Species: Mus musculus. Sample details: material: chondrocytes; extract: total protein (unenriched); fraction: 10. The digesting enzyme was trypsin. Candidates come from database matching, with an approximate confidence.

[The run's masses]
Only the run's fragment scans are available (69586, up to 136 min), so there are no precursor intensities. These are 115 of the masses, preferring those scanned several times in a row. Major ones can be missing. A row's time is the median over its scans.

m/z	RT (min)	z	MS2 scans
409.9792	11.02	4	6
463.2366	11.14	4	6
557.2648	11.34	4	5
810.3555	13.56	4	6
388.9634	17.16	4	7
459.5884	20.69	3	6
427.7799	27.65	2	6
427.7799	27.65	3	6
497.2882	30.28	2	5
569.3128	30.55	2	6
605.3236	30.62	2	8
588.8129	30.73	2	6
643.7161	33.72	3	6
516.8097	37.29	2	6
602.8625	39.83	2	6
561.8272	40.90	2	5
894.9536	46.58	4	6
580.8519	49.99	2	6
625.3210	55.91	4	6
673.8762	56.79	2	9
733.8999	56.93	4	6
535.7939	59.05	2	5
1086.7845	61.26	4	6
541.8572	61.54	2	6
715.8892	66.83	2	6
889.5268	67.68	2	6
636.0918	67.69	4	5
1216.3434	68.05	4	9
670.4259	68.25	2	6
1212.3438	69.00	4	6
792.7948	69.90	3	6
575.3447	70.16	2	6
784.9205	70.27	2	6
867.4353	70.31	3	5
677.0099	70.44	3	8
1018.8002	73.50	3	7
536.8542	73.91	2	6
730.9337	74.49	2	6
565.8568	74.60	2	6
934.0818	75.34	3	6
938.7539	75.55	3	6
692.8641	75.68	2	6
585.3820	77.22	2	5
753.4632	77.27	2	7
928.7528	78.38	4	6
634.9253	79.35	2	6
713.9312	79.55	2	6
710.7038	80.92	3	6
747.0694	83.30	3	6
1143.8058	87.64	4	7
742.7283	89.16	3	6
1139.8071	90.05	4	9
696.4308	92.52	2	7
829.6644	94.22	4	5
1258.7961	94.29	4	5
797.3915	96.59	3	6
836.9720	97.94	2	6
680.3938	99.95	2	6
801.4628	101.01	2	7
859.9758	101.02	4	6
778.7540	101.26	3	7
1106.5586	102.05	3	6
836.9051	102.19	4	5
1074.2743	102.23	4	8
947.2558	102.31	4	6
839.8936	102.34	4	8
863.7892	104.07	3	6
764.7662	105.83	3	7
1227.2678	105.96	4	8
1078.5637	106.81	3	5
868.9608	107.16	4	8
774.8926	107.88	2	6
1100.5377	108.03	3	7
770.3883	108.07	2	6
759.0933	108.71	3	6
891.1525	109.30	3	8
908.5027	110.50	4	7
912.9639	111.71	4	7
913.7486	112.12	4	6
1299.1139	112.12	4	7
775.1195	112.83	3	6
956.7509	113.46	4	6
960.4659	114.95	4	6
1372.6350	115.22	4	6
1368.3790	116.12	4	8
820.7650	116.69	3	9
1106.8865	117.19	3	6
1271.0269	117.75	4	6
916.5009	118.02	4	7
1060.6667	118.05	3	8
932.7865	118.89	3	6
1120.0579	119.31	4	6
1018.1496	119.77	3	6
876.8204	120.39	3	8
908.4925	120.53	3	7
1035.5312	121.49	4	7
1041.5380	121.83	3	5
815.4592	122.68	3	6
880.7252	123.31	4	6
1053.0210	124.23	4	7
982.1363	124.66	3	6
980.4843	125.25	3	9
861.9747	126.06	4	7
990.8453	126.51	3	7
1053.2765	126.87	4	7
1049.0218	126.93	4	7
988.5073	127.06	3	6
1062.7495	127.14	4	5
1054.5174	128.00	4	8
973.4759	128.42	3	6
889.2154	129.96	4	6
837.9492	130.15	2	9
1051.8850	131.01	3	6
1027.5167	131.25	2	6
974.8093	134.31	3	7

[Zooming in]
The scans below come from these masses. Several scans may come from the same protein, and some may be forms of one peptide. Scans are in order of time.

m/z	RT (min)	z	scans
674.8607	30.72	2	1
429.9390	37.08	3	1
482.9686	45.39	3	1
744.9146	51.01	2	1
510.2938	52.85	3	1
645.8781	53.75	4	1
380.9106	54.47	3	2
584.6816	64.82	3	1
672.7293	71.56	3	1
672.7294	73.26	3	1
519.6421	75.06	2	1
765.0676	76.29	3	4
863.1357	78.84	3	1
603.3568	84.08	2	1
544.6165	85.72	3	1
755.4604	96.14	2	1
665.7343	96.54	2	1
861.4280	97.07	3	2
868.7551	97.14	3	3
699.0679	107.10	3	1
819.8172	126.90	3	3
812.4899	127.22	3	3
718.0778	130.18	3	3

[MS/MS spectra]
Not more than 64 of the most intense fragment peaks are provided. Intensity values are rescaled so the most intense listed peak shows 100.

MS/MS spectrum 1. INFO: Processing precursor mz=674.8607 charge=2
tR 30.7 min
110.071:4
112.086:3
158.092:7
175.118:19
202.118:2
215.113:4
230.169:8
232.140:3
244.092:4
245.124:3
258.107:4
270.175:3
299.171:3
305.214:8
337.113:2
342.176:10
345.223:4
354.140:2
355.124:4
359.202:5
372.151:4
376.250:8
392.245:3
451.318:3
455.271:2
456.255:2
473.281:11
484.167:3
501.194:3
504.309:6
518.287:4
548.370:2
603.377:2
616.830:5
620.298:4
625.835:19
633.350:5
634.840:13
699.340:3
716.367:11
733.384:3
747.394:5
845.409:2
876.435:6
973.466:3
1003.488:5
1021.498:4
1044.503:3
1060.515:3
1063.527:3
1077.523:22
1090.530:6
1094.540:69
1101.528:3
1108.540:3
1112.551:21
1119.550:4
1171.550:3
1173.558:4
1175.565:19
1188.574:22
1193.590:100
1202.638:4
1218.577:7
Matched peaks: 175.118 y1; 716.367 y6; 473.281 y4; 305.214 cleaved tag; 376.250 b1; 158.092 y1-17; 876.435 b5; 504.309 b2; 747.394 b4; 633.350 b3; 345.223 y3; 215.113 y2-17; 232.140 y2; 699.340 y6-17; 973.466 y8; 112.086 immonium R-17; 845.409 y7; 456.255 y4-17; 455.271 y4-18
Suggested sequence: [+304.2071]-AQENEQIGR
Confidence in the match: very high
Protein: Triacylglycerol hydrolase DDHD2 (Ddhd2, Q80Y98)

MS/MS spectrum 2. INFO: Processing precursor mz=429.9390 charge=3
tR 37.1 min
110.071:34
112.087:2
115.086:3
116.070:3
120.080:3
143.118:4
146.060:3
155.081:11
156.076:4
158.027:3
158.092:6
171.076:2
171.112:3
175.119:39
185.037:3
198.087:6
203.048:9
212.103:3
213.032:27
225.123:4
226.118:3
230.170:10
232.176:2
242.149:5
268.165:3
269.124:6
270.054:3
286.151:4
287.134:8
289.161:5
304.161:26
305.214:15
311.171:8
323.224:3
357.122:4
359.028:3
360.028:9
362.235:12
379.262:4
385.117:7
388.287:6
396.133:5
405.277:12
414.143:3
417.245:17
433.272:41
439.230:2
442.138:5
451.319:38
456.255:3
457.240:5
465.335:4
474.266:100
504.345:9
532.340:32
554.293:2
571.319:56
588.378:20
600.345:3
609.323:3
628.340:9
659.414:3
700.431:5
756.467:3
Matched peaks: 433.272 b2; 451.319 y1; 110.071 immonium H; 532.340 b3; 588.378 y2; 305.214 cleaved tag; 362.235 b1; 405.277 a2; 504.345 a3; 700.431 b5; 756.467 y4; 659.414 y3; 268.165 int. AVP
Suggested sequence: [+304.2071]-GAVPAHK[+304.2071]
Confidence in the match: very high
Protein: tRNA methyltransferase 10 homolog A (Trmt10a, Q8C1Z8)

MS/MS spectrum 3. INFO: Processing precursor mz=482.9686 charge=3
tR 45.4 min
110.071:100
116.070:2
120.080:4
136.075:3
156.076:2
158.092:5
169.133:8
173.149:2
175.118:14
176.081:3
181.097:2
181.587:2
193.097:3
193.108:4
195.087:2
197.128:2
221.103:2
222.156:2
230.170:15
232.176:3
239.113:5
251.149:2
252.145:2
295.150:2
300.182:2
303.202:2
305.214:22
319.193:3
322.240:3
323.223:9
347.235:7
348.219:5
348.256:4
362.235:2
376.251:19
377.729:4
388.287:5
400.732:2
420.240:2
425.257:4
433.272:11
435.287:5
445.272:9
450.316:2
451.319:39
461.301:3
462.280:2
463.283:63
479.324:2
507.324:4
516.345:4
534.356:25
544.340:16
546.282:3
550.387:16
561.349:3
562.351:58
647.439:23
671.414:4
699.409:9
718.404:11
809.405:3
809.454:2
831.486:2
Matched peaks: 110.071 immonium H; 463.283 b2; 562.351 b3; 451.319 y1; 534.356 a3; 647.439 y3; 305.214 cleaved tag; 376.251 b1; 544.340 b3-18; 550.387 y2; 445.272 b2-18; 699.409 b4; 169.133 int. PV-28; 239.113 int. HT; 435.287 a2; 671.414 a4; 348.256 a1; 197.128 int. PV; 221.103 int. HT-18; 400.732 b5^2
Suggested sequence: [+304.2071]-ASVHTPVK[+304.2071]
Confidence in the match: very high
Protein: Arf-GAP with coiled-coil, ANK repeat and PH domain-containing protein 2 (Acap2, Q6ZQK5)

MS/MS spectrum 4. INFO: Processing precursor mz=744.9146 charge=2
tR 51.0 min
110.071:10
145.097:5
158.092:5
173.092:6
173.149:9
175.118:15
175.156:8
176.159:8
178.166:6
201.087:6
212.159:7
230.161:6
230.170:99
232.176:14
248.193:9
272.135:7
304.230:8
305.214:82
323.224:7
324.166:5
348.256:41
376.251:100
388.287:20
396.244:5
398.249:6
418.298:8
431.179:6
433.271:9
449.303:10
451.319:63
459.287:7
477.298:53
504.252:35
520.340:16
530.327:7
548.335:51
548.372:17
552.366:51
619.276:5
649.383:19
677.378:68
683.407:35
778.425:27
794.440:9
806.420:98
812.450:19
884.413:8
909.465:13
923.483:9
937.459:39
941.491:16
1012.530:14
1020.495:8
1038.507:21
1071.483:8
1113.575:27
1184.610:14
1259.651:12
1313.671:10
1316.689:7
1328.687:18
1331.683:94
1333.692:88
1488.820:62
Matched peaks: 376.251 b1; 806.420 b5; 305.214 cleaved tag; 677.378 b4; 451.319 y1; 1488.820 parent; 477.298 b2; 548.335 b3; 552.366 y2; 348.256 a1; 937.459 b6; 683.407 y3; 1113.575 y7; 778.425 a5; 1038.507 b7; 812.450 y4; 649.383 a4; 941.491 y5; 520.340 a3; 1012.530 y6; 909.465 a6; 449.303 a2; 923.483 y5-18; 794.440 y4-18; 1020.495 b7-18; 530.327 b3-18; 459.287 b2-18; 431.179 int. TAEE; 201.087 int. AE; 173.092 int. TA; 145.097 int. TA-28
Suggested sequence: [+304.2071]-ATAEEMTK[+304.2071]
Confidence in the match: very high
Protein: Histone deacetylase 2 (Hdac2, P70288)

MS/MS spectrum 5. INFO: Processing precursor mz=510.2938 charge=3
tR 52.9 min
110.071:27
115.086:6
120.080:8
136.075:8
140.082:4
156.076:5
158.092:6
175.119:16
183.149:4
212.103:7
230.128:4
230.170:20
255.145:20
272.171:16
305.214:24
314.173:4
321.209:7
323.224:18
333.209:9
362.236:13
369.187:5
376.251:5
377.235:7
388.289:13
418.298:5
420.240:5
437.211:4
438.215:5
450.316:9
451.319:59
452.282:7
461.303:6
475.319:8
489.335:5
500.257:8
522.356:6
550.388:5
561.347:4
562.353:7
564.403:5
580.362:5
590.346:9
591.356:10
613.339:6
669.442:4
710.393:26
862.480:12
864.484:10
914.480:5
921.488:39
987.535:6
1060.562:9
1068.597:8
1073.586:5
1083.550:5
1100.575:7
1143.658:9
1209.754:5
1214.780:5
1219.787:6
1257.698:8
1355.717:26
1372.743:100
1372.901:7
Matched peaks: 921.488 y8; 710.393 y6; 305.214 cleaved tag; 255.145 y2-17; 175.119 y1; 272.171 y2; 591.356 b2-17; 1143.658 b7; 1060.562 y9-17; 500.257 y4; 120.080 immonium F; 1257.698 b8; 452.282 b1; 158.092 y1-17; 613.339 y5; 369.187 y3-17
Suggested sequence: [+304.2071]-FRPNPLNNPR
Confidence in the match: very high
Protein: SURP and G-patch domain-containing protein 1 (Sugp1, Q8CH02)

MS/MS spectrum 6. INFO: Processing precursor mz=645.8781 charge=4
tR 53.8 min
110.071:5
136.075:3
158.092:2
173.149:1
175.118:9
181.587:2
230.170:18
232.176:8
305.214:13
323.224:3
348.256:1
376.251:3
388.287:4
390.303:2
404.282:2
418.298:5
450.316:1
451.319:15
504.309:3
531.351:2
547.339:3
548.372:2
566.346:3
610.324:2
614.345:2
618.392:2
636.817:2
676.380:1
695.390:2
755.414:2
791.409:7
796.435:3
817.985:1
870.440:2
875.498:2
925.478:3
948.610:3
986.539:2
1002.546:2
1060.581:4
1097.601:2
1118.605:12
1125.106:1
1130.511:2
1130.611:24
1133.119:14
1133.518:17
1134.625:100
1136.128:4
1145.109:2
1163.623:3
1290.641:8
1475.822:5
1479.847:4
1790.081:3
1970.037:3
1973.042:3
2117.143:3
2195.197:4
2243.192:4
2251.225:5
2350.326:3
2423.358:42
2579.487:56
Matched peaks: 451.319 y1; 305.214 cleaved tag; 791.409 b4; 418.298 b1; 566.346 y2; 796.435 y4; 547.339 b2; 1790.081 y7; 925.478 y5; 390.303 a1; 695.390 y3; 676.380 b3
Suggested sequence: [+304.2071]-IEEDK[+304.2071]K[+304.2071]ETEDK[+304.2071]
Confidence in the match: high
Protein: Histone deacetylase 2 (Hdac2, P70288)

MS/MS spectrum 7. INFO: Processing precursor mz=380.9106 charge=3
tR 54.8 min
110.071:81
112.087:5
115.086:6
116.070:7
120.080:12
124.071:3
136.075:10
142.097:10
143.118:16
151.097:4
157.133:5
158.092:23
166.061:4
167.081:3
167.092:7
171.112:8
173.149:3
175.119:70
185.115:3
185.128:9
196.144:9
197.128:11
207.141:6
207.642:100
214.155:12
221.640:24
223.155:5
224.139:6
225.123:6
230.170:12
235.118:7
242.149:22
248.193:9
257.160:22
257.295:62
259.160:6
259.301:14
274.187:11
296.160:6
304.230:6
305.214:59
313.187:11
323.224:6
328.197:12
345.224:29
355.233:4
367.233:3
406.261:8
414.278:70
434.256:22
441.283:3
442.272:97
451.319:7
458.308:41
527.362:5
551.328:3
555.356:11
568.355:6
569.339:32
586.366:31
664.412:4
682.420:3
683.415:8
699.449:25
Matched peaks: 442.272 b1; 110.071 immonium H; 414.278 a1; 175.119 y1; 305.214 cleaved tag; 458.308 y4; 569.339 y5-17; 586.366 y5; 345.224 y3; 699.449 y6; 221.640 b1^2; 158.092 y1-17; 257.160 y2-17; 242.149 int. LQ; 143.118 int. AV-28; 328.197 y3-17; 214.155 int. LQ-28; 313.187 int. QLA; 555.356 b2; 274.187 y2; 185.128 int. LA; 171.112 int. AV; 683.415 b3; 157.133 int. LA-28; 112.087 immonium R-17; 527.362 a2; 355.233 int. LQL; 441.283 y4-17; 682.420 y6-17
Suggested sequence: [+304.2071]-HLQLAVR
Confidence in the match: very high
Protein: Histone H2A type 2-B (H2ac21, Q64522)

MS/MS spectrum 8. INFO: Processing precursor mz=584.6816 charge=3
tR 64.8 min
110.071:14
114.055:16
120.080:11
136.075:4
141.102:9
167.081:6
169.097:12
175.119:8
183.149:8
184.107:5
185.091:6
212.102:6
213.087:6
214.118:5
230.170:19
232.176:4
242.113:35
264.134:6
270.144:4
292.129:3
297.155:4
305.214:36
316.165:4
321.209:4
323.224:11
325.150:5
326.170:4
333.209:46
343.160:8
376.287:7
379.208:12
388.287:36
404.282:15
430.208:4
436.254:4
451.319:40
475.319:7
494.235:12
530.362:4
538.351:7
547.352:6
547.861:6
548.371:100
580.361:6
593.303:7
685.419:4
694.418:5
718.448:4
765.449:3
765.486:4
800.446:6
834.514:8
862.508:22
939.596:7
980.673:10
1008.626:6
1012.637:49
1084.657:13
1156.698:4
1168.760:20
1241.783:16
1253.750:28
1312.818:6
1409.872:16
Matched peaks: 548.371 y2; 451.319 y1; 305.214 cleaved tag; 242.113 b2; 862.508 int. PAFNK[+304.2071]; 1409.872 y7; 114.055 b1; 1241.783 y5; 120.080 immonium F; 980.673 y3; 343.160 b3; 1312.818 y6; 547.861 y4^2; 214.118 a2; 325.150 b3-18; 694.418 int. FNK[+304.2071]; 270.144 int. TPA; 316.165 int. PAF; 430.208 int. PAFN; 530.362 y2-18
Suggested sequence: [+42.0106]-AQTPAFNK[+304.2071]PK[+304.2071]
Confidence in the match: very high
Protein: Adenosine deaminase (Ada, P03958)

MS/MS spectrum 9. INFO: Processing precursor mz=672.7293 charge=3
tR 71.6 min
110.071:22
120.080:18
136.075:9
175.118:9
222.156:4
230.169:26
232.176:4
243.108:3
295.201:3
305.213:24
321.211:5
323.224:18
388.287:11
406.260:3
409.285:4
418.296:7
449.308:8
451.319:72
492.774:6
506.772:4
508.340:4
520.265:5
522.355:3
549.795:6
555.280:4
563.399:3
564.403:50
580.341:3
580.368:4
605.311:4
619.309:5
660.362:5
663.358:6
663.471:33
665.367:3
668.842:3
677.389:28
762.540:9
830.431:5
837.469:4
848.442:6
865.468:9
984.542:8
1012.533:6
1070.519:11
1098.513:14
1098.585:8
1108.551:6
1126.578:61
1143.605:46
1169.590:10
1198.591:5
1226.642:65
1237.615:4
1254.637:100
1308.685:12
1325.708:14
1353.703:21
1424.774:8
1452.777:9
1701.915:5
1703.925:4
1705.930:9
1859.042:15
Matched peaks: 1254.637 b8; 451.319 y1; 1226.642 a8; 1126.578 b7; 564.403 y2; 663.471 y3; 677.389 b3; 305.213 cleaved tag; 1353.703 b9; 120.080 immonium F; 1325.708 a9; 865.468 b5; 762.540 y4; 1452.777 b10; 984.542 a6; 1424.774 a10; 1098.585 a7; 1012.533 b6; 848.442 b5-17; 619.309 b8-17^2; 660.362 b3-17; 555.280 b7-17^2; 506.772 b6^2; 1237.615 b8-17; 837.469 a5; 243.108 int. NQ; 668.842 b9-17^2
Suggested sequence: [+304.2071]-RTN[+0.9840]STFNQVVLK[+304.2071]
Confidence in the match: high
Protein: Large ribosomal subunit protein eL18 (Rpl18, P35980)

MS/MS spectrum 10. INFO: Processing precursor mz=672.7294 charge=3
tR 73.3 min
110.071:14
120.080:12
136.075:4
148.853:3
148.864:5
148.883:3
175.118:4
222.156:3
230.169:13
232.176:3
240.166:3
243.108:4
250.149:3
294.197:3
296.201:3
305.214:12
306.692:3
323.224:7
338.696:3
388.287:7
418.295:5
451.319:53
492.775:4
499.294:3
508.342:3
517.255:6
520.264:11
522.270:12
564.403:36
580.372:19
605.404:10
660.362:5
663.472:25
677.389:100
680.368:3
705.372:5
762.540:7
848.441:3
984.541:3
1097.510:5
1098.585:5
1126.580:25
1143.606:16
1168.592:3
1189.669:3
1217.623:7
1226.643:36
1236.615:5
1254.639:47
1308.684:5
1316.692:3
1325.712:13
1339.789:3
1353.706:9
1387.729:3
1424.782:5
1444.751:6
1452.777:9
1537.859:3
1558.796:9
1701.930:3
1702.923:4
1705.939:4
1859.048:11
The same precursor as scan 9, but 2 min later. Shared peaks include scan 9's b7, b8, b9, b10, y1, y2, y3 and y4.
Matched peaks: 677.389 b3; 451.319 y1; 1254.639 b8; 564.403 y2; 1226.643 a8; 1126.580 b7; 663.472 y3; 1325.712 a9; 305.214 cleaved tag; 120.080 immonium F; 1452.777 b10; 1353.706 b9; 762.540 y4; 1424.782 a10; 1098.585 a7; 660.362 b3-17; 243.108 int. NQ; 1537.859 y11-18; 848.441 b5-17; 1339.789 y9
Suggested sequence: [+304.2071]-RTN[+0.9840]STFNQVVLK[+304.2071]
Confidence in the match: very high
Protein: Large ribosomal subunit protein eL18 (Rpl18, P35980)

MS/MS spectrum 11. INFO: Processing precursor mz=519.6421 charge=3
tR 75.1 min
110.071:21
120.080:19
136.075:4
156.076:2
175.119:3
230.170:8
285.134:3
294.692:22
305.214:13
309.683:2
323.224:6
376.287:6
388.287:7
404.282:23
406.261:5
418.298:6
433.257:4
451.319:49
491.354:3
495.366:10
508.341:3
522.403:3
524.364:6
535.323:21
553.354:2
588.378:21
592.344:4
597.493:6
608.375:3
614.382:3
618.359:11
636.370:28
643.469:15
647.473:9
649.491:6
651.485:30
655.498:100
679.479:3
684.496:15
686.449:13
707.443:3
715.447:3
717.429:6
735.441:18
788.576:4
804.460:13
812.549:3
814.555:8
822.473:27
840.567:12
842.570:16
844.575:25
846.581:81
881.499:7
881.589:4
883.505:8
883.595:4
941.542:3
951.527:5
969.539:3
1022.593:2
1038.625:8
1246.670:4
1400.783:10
Matched peaks: 451.319 y1; 636.370 b3; 822.473 b5; 404.282 b1; 294.692 y2^2; 535.323 b2; 110.071 immonium H; 588.378 y2; 120.080 immonium F; 735.441 b4; 804.460 b5-18; 305.214 cleaved tag; 618.359 b3-18; 717.429 b4-18; 376.287 a1; 951.527 b6-18; 608.375 a3; 941.542 a6; 707.443 a4; 969.539 b6; 1022.593 y6
Suggested sequence: [+304.2071]-VMTVSFHK[+304.2071]
Confidence in the match: very high
Protein: Histone deacetylase 2 (Hdac2, P70288) (or a close relative)

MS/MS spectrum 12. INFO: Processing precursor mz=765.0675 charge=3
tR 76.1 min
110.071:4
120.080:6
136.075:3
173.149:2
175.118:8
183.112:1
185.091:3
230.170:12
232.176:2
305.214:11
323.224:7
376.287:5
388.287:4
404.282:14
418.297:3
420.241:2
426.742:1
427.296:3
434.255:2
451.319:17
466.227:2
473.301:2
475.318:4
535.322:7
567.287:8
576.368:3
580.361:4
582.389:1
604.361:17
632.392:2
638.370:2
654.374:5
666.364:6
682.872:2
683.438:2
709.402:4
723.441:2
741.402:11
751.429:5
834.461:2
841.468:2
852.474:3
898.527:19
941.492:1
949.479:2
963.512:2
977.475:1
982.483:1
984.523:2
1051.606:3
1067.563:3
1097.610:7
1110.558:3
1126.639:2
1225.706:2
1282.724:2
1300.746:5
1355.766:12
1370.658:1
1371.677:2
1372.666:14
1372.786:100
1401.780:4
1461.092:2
Matched peaks: no ion series assigned
Suggested sequence: no peptide assigned

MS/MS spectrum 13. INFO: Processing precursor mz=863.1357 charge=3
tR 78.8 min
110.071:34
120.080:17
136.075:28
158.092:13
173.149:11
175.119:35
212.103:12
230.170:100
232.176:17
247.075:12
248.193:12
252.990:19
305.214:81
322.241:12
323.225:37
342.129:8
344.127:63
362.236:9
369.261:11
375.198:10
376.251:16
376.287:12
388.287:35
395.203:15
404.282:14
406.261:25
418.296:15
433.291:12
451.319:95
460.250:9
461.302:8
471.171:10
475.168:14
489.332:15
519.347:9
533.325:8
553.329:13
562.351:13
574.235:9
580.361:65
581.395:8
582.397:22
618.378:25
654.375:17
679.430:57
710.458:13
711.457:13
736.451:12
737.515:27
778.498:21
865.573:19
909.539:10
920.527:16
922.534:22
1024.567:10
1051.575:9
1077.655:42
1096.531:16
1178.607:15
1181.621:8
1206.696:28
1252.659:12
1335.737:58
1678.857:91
Matched peaks: 451.319 y1; 1678.857 b9; 305.214 cleaved tag; 580.361 y2; 344.127 int. PMD; 1335.737 b6; 679.430 y3; 1077.655 b4; 1206.696 b5; 737.515 b1; 778.498 y4; 865.573 b2; 475.168 int. PMDM; 562.351 y2-18; 433.291 b2^2; 1252.659 y8; 369.261 b1^2; 471.171 int. PDEE; 909.539 y5; 1024.567 y6; 574.235 int. PMDMV; 342.129 int. PDE
Suggested sequence: [+304.2071]-K[+304.2071]QPDEEPMDMVVEK[+304.2071]
Confidence in the match: very high
Protein: Protein O-GlcNAcase (Oga, Q9EQQ9)

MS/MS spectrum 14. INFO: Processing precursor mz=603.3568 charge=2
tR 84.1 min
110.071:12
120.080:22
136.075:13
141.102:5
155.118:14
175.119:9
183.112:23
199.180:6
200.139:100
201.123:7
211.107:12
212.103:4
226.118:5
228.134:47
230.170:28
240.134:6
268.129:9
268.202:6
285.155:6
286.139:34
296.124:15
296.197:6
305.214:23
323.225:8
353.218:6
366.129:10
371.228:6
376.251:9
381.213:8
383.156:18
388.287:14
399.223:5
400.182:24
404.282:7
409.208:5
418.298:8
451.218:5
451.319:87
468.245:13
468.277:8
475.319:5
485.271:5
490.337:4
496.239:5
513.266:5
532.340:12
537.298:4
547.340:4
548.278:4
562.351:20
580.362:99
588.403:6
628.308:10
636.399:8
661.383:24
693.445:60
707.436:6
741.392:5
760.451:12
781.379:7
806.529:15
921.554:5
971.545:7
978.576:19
Matched peaks: 200.139 a2; 580.362 y2; 451.319 y1; 693.445 y3; 228.134 b2; 286.139 int. LGD; 400.182 b4; 305.214 cleaved tag; 562.351 y2-18; 978.576 y6; 383.156 b4-17; 806.529 y4; 211.107 b2-17; 268.129 b3-17; 285.155 b3; 496.239 b5-17; 921.554 y5; 399.223 int. LGDL; 485.271 a5; 513.266 b5
Suggested sequence: NLGDLLEK[+304.2071]
Confidence in the match: very high
Protein: Protein O-glucosyltransferase 3 (Poglut3, G5E897)

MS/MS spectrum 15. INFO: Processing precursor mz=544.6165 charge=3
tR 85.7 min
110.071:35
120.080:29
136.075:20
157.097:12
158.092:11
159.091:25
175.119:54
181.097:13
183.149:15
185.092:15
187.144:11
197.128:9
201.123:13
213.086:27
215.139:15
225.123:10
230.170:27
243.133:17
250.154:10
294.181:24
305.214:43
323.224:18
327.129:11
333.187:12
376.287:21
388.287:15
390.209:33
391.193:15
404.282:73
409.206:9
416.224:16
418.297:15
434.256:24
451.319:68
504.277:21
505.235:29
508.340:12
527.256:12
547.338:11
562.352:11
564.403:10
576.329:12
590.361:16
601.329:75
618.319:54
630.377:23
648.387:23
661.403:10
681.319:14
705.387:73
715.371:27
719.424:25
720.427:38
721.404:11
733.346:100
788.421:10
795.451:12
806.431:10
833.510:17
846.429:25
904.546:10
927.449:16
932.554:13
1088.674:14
Matched peaks: 601.329 y5; 705.387 b3; 404.282 b1; 175.119 y1; 305.214 cleaved tag; 715.371 y6; 159.091 immonium W; 376.287 a1; 504.277 y4; 590.361 b2; 927.449 y8; 391.193 y3; 158.092 y1-17; 327.129 int. PDN
Suggested sequence: [+304.2071]-VWDPDNPLTDR
Confidence in the match: very high
Protein: Metastasis-associated protein MTA2 (Mta2, Q9R190)

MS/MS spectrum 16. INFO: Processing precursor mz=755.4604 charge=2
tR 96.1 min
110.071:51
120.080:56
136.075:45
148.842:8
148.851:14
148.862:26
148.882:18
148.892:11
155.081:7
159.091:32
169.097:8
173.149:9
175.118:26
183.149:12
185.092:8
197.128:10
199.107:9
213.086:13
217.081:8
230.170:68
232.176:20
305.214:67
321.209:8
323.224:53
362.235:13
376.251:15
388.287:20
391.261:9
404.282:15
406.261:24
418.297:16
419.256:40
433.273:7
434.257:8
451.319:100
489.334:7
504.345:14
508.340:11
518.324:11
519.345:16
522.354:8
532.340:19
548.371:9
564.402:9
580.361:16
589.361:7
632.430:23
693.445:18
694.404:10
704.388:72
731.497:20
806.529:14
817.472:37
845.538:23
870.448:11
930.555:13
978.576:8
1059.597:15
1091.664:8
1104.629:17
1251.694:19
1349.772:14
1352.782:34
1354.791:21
Against scan 14, the neutral mass is about 304.21 Da heavier. Recurring here: that scan's y1, y2, y3, y4 and y6. Shifted by that mass: that scan's b2 to 532.340, b3 to 589.361, b4 to 704.388, b5 to 817.472.
Matched peaks: 451.319 y1; 704.388 b4; 305.214 cleaved tag; 419.256 b1; 817.472 b5; 532.340 b2; 693.445 y3; 580.361 y2; 1059.597 b7; 806.529 y4; 504.345 a2; 930.555 b6; 391.261 a1; 978.576 y6; 1091.664 y7; 589.361 b3
Suggested sequence: [+304.2071]-NLGDLLEK[+304.2071]
Confidence in the match: very high
Protein: Protein O-glucosyltransferase 3 (Poglut3, G5E897)

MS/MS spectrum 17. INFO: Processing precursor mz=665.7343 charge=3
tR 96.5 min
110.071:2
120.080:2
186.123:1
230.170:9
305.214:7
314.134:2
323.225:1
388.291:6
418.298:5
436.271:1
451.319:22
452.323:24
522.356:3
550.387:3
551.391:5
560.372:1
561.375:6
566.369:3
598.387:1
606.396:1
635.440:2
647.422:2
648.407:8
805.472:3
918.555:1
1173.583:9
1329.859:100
Matched peaks: 451.319 y1; 305.214 cleaved tag; 805.472 b5; 120.080 immonium F; 110.071 immonium H; 598.387 y2; 918.555 b6
Suggested sequence: [+304.2071]-SVSLNLLQTHFK[+304.2071]
Confidence in the match: high
Protein: Triacylglycerol hydrolase DDHD2 (Ddhd2, Q80Y98)

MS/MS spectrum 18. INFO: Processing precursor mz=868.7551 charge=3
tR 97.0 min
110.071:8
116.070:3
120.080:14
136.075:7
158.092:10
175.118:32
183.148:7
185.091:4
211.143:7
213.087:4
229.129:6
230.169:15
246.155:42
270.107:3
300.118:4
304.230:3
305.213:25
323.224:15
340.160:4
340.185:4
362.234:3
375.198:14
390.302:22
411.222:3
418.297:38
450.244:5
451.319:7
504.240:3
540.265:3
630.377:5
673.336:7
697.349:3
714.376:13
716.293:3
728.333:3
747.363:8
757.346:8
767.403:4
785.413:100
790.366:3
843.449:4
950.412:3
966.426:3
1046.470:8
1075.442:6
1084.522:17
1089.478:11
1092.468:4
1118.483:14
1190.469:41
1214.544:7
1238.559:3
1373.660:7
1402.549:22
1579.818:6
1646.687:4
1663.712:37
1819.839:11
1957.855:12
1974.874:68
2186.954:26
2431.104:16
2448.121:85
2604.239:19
Matched peaks: no ion series assigned
Suggested sequence: not identified

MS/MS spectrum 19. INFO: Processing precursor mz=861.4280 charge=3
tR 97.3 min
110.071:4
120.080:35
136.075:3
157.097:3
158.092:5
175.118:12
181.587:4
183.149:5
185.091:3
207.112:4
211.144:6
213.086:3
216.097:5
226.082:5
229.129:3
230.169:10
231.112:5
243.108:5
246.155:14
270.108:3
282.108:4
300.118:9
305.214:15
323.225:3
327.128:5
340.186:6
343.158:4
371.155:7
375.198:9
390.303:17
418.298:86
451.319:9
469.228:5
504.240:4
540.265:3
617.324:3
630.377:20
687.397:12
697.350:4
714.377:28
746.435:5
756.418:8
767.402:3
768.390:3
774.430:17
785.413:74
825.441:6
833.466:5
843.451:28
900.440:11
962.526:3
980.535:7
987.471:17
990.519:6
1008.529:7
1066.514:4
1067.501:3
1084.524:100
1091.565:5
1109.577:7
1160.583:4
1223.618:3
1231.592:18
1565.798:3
Matched peaks: 1084.524 y10; 418.298 b1; 785.413 y7; 120.080 immonium F; 714.377 y6; 843.451 b6-18; 630.377 b3; 1231.592 y11; 987.471 y9; 774.430 b5; 390.303 a1; 305.214 cleaved tag; 246.155 y2; 687.397 b4; 175.118 y1; 900.440 y8; 300.118 int. PSD; 375.198 y3; 756.418 b5-18; 1109.577 b8; 980.535 a7; 1008.529 b7; 371.155 int. PSDA; 211.144 int. PL; 990.519 b7-18; 340.186 int. PLE; 216.097 int. TN; 1091.565 b8-18; 469.228 int. PLEE; 183.149 int. PL-28; 243.108 int. NQ; 158.092 y1-17; 746.435 a5; 282.108 int. PSD-18; 697.350 y6-17; 504.240 y4; 1066.514 y10-18; 768.390 y7-17; 185.091 int. PS; 1067.501 y10-17; 540.265 int. PLEEA; 213.086 int. PD; 157.097 int. PS-28; 767.402 y7-18; 229.129 y2-17; 617.324 y5; 1223.618 b9; 270.108 int. PDG
Suggested sequence: [+304.2071]-LPDGSSFTNQFPSDAPLEEAR
Confidence in the match: very high
Protein: UBX domain-containing protein 4 (Ubxn4, Q8VCH8)

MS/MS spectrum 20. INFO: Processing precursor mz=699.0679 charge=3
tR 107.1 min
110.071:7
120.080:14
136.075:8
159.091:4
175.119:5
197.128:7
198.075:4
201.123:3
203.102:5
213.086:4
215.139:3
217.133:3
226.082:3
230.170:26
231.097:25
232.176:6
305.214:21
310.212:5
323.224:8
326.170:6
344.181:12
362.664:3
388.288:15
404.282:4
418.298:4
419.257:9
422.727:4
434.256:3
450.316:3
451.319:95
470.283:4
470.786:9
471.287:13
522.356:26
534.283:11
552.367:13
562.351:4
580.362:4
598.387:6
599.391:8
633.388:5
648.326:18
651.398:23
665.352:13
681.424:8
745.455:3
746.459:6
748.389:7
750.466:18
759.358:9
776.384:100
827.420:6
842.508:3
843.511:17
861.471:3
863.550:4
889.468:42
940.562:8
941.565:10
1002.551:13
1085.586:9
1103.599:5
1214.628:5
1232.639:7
Matched peaks: 776.384 b4; 451.319 y1; 889.468 b5; 522.356 y2; 231.097 int. TE; 651.398 y3; 305.214 cleaved tag; 648.326 b3; 750.466 y4; 1002.551 b6; 344.181 int. LTE; 534.283 b2; 1085.586 b7-18; 759.358 b4-17; 419.257 b1; 1232.639 b8; 197.128 int. LT-18; 748.389 a4; 326.170 int. LTE-18; 1214.628 b8-18; 633.388 y3-18; 1103.599 b7; 203.102 int. TE-28; 863.550 y5; 213.086 int. TE-18; 215.139 int. LT; 861.471 a5
Suggested sequence: [+304.2071]-NDNQILTEIVEAK[+304.2071]
Confidence in the match: very high
Protein: Protein O-GlcNAcase (Oga, Q9EQQ9)

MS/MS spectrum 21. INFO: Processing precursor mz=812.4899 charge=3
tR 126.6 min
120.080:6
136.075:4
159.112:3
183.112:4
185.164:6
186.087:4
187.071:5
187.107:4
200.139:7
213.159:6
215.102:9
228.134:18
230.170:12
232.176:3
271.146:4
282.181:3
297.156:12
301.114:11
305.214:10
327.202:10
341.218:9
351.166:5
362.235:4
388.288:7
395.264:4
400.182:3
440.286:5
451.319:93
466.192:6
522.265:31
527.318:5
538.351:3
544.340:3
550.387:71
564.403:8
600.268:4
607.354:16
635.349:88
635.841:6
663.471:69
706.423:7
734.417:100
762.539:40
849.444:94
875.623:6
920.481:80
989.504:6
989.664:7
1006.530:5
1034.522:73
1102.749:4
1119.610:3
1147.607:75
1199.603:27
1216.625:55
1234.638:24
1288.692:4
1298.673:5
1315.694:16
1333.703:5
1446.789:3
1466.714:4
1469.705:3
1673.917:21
Matched peaks: 734.417 b4; 849.444 b5; 451.319 y1; 635.349 b3; 920.481 b6; 1147.607 b8; 1034.522 b7; 550.387 y2; 663.471 y3; 1216.625 b9-18; 762.539 y4; 522.265 b2; 1234.638 b9; 1673.917 b13; 228.134 int. NL; 607.354 a3; 1315.694 b10-18; 301.114 int. DAN; 305.214 cleaved tag; 327.202 int. VLN; 341.218 int. LNL; 215.102 int. VD; 989.664 y6; 706.423 a4; 200.139 int. NL-28; 875.623 y5; 213.159 int. IV; 185.164 int. IV-28; 187.071 int. DA; 440.286 int. VLNL; 1006.530 a7; 1333.703 b10; 186.087 int. AN; 362.235 b1; 187.107 int. SV; 1102.749 y7; 400.182 int. VDAN; 1119.610 a8; 159.112 int. SV-28; 1446.789 b11
Suggested sequence: [+304.2071]-GC[+57.0215]IVDANLSVLNLVIVK[+304.2071]
Confidence in the match: very high
Protein: Small ribosomal subunit protein eS6 (Rps6, P62754)

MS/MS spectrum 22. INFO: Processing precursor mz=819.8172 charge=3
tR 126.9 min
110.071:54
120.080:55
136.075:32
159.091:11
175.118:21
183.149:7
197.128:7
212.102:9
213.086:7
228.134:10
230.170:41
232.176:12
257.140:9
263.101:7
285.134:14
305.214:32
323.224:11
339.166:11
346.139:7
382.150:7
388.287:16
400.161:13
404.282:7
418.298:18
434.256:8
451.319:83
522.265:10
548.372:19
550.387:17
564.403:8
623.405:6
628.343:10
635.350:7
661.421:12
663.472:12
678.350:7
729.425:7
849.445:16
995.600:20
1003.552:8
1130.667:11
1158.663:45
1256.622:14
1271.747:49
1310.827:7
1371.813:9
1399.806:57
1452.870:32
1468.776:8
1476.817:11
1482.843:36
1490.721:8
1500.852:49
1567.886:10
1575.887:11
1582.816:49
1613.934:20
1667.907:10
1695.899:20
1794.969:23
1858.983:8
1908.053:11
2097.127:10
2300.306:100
Matched peaks: no ion series assigned
Suggested sequence: no peptide assigned

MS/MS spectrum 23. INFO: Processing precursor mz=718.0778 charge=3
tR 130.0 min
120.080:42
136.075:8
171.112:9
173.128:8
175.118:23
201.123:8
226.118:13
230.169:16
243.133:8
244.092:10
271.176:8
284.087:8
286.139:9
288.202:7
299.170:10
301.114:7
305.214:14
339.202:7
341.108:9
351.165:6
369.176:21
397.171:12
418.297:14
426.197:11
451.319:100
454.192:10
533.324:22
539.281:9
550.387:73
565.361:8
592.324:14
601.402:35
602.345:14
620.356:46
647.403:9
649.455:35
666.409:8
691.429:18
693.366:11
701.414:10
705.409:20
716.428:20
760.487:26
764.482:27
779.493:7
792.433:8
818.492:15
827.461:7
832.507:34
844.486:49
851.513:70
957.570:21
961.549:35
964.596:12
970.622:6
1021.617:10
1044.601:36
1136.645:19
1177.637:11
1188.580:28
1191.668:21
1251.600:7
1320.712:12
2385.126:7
Matched peaks: 844.486 y7; 620.356 b3; 120.080 immonium F; 1044.601 y9; 961.549 b6; 601.402 y5; 832.507 b5; 175.118 y1; 533.324 b2; 957.570 y8; 1191.668 y10; 716.428 y6; 602.345 b3-18; 305.214 cleaved tag; 418.297 b1; 1320.712 y11; 1177.637 b8-18; 701.414 b4-18; 271.176 y2-17; 827.461 y7-17; 288.202 y2
Suggested sequence: [+304.2071]-LDSVIEFSIQDSLLIR
Confidence in the match: very high
Protein: Adenylate kinase 2, mitochondrial (Ak2, Q9WTP6)
Likely also present: [+304.2071]-ATDLLLDDSLVSLFGNR (3+), giving 592.324 b3; 693.366 y6; 705.409 b4; 792.433 y7; 818.492 b5

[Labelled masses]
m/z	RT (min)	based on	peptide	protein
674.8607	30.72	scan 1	[+304.2071]-AQENEQIGR	Ddhd2
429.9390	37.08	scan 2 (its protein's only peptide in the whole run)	[+304.2071]-GAVPAHK[+304.2071]	Trmt10a (rests on one peptide)
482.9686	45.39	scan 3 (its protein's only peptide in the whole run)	[+304.2071]-ASVHTPVK[+304.2071]	Acap2 (rests on one peptide)
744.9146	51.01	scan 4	[+304.2071]-ATAEEMTK[+304.2071]	Hdac2
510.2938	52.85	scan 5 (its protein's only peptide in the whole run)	[+304.2071]-FRPNPLNNPR	Sugp1 (rests on one peptide)
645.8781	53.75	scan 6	[+304.2071]-IEEDK[+304.2071]K[+304.2071]ETEDK[+304.2071]	Hdac2
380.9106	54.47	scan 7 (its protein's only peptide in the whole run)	[+304.2071]-HLQLAVR	H2ac21 (rests on one peptide)
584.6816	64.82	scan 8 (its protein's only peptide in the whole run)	[+42.0106]-AQTPAFNK[+304.2071]PK[+304.2071]	Ada (rests on one peptide)
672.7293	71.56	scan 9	[+304.2071]-RTN[+0.9840]STFNQVVLK[+304.2071]	Rpl18
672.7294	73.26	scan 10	[+304.2071]-RTN[+0.9840]STFNQVVLK[+304.2071]	Rpl18
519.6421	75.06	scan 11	[+304.2071]-VMTVSFHK[+304.2071]	Hdac2 (or a close relative)
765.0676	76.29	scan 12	not assigned	-
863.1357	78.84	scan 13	[+304.2071]-K[+304.2071]QPDEEPMDMVVEK[+304.2071]	Oga
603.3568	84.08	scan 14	NLGDLLEK[+304.2071]	Poglut3
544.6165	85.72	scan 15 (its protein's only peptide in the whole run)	[+304.2071]-VWDPDNPLTDR	Mta2 (rests on one peptide)
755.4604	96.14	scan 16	[+304.2071]-NLGDLLEK[+304.2071]	Poglut3
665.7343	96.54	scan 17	[+304.2071]-SVSLNLLQTHFK[+304.2071]	Ddhd2
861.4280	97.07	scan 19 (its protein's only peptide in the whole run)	[+304.2071]-LPDGSSFTNQFPSDAPLEEAR	Ubxn4 (rests on one peptide)
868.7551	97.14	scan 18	not assigned	-
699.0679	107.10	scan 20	[+304.2071]-NDNQILTEIVEAK[+304.2071]	Oga
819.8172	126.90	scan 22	not assigned	-
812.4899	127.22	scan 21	[+304.2071]-GC[+57.0215]IVDANLSVLNLVIVK[+304.2071]	Rps6
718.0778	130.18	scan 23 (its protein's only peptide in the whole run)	[+304.2071]-LDSVIEFSIQDSLLIR	Ak2 (rests on one peptide)

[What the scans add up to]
- Scans 1 and 17: 2 peptides of Triacylglycerol hydrolase DDHD2 (Ddhd2, Q80Y98). These scans cover residues 243-254 and 256-264 of its 699 residues.
- Scans 4, 6 and 11: 3 peptides of Histone deacetylase 2 (Hdac2, P70288). These scans cover residues 60-67, 194-201 and 447-457 of its 488 residues. 1 of the peptides could also come from a close relative.
- Scans 13 and 20: 2 peptides of Protein O-GlcNAcase (Oga, Q9EQQ9). These scans cover residues 458-471 and 479-491 of its 916 residues.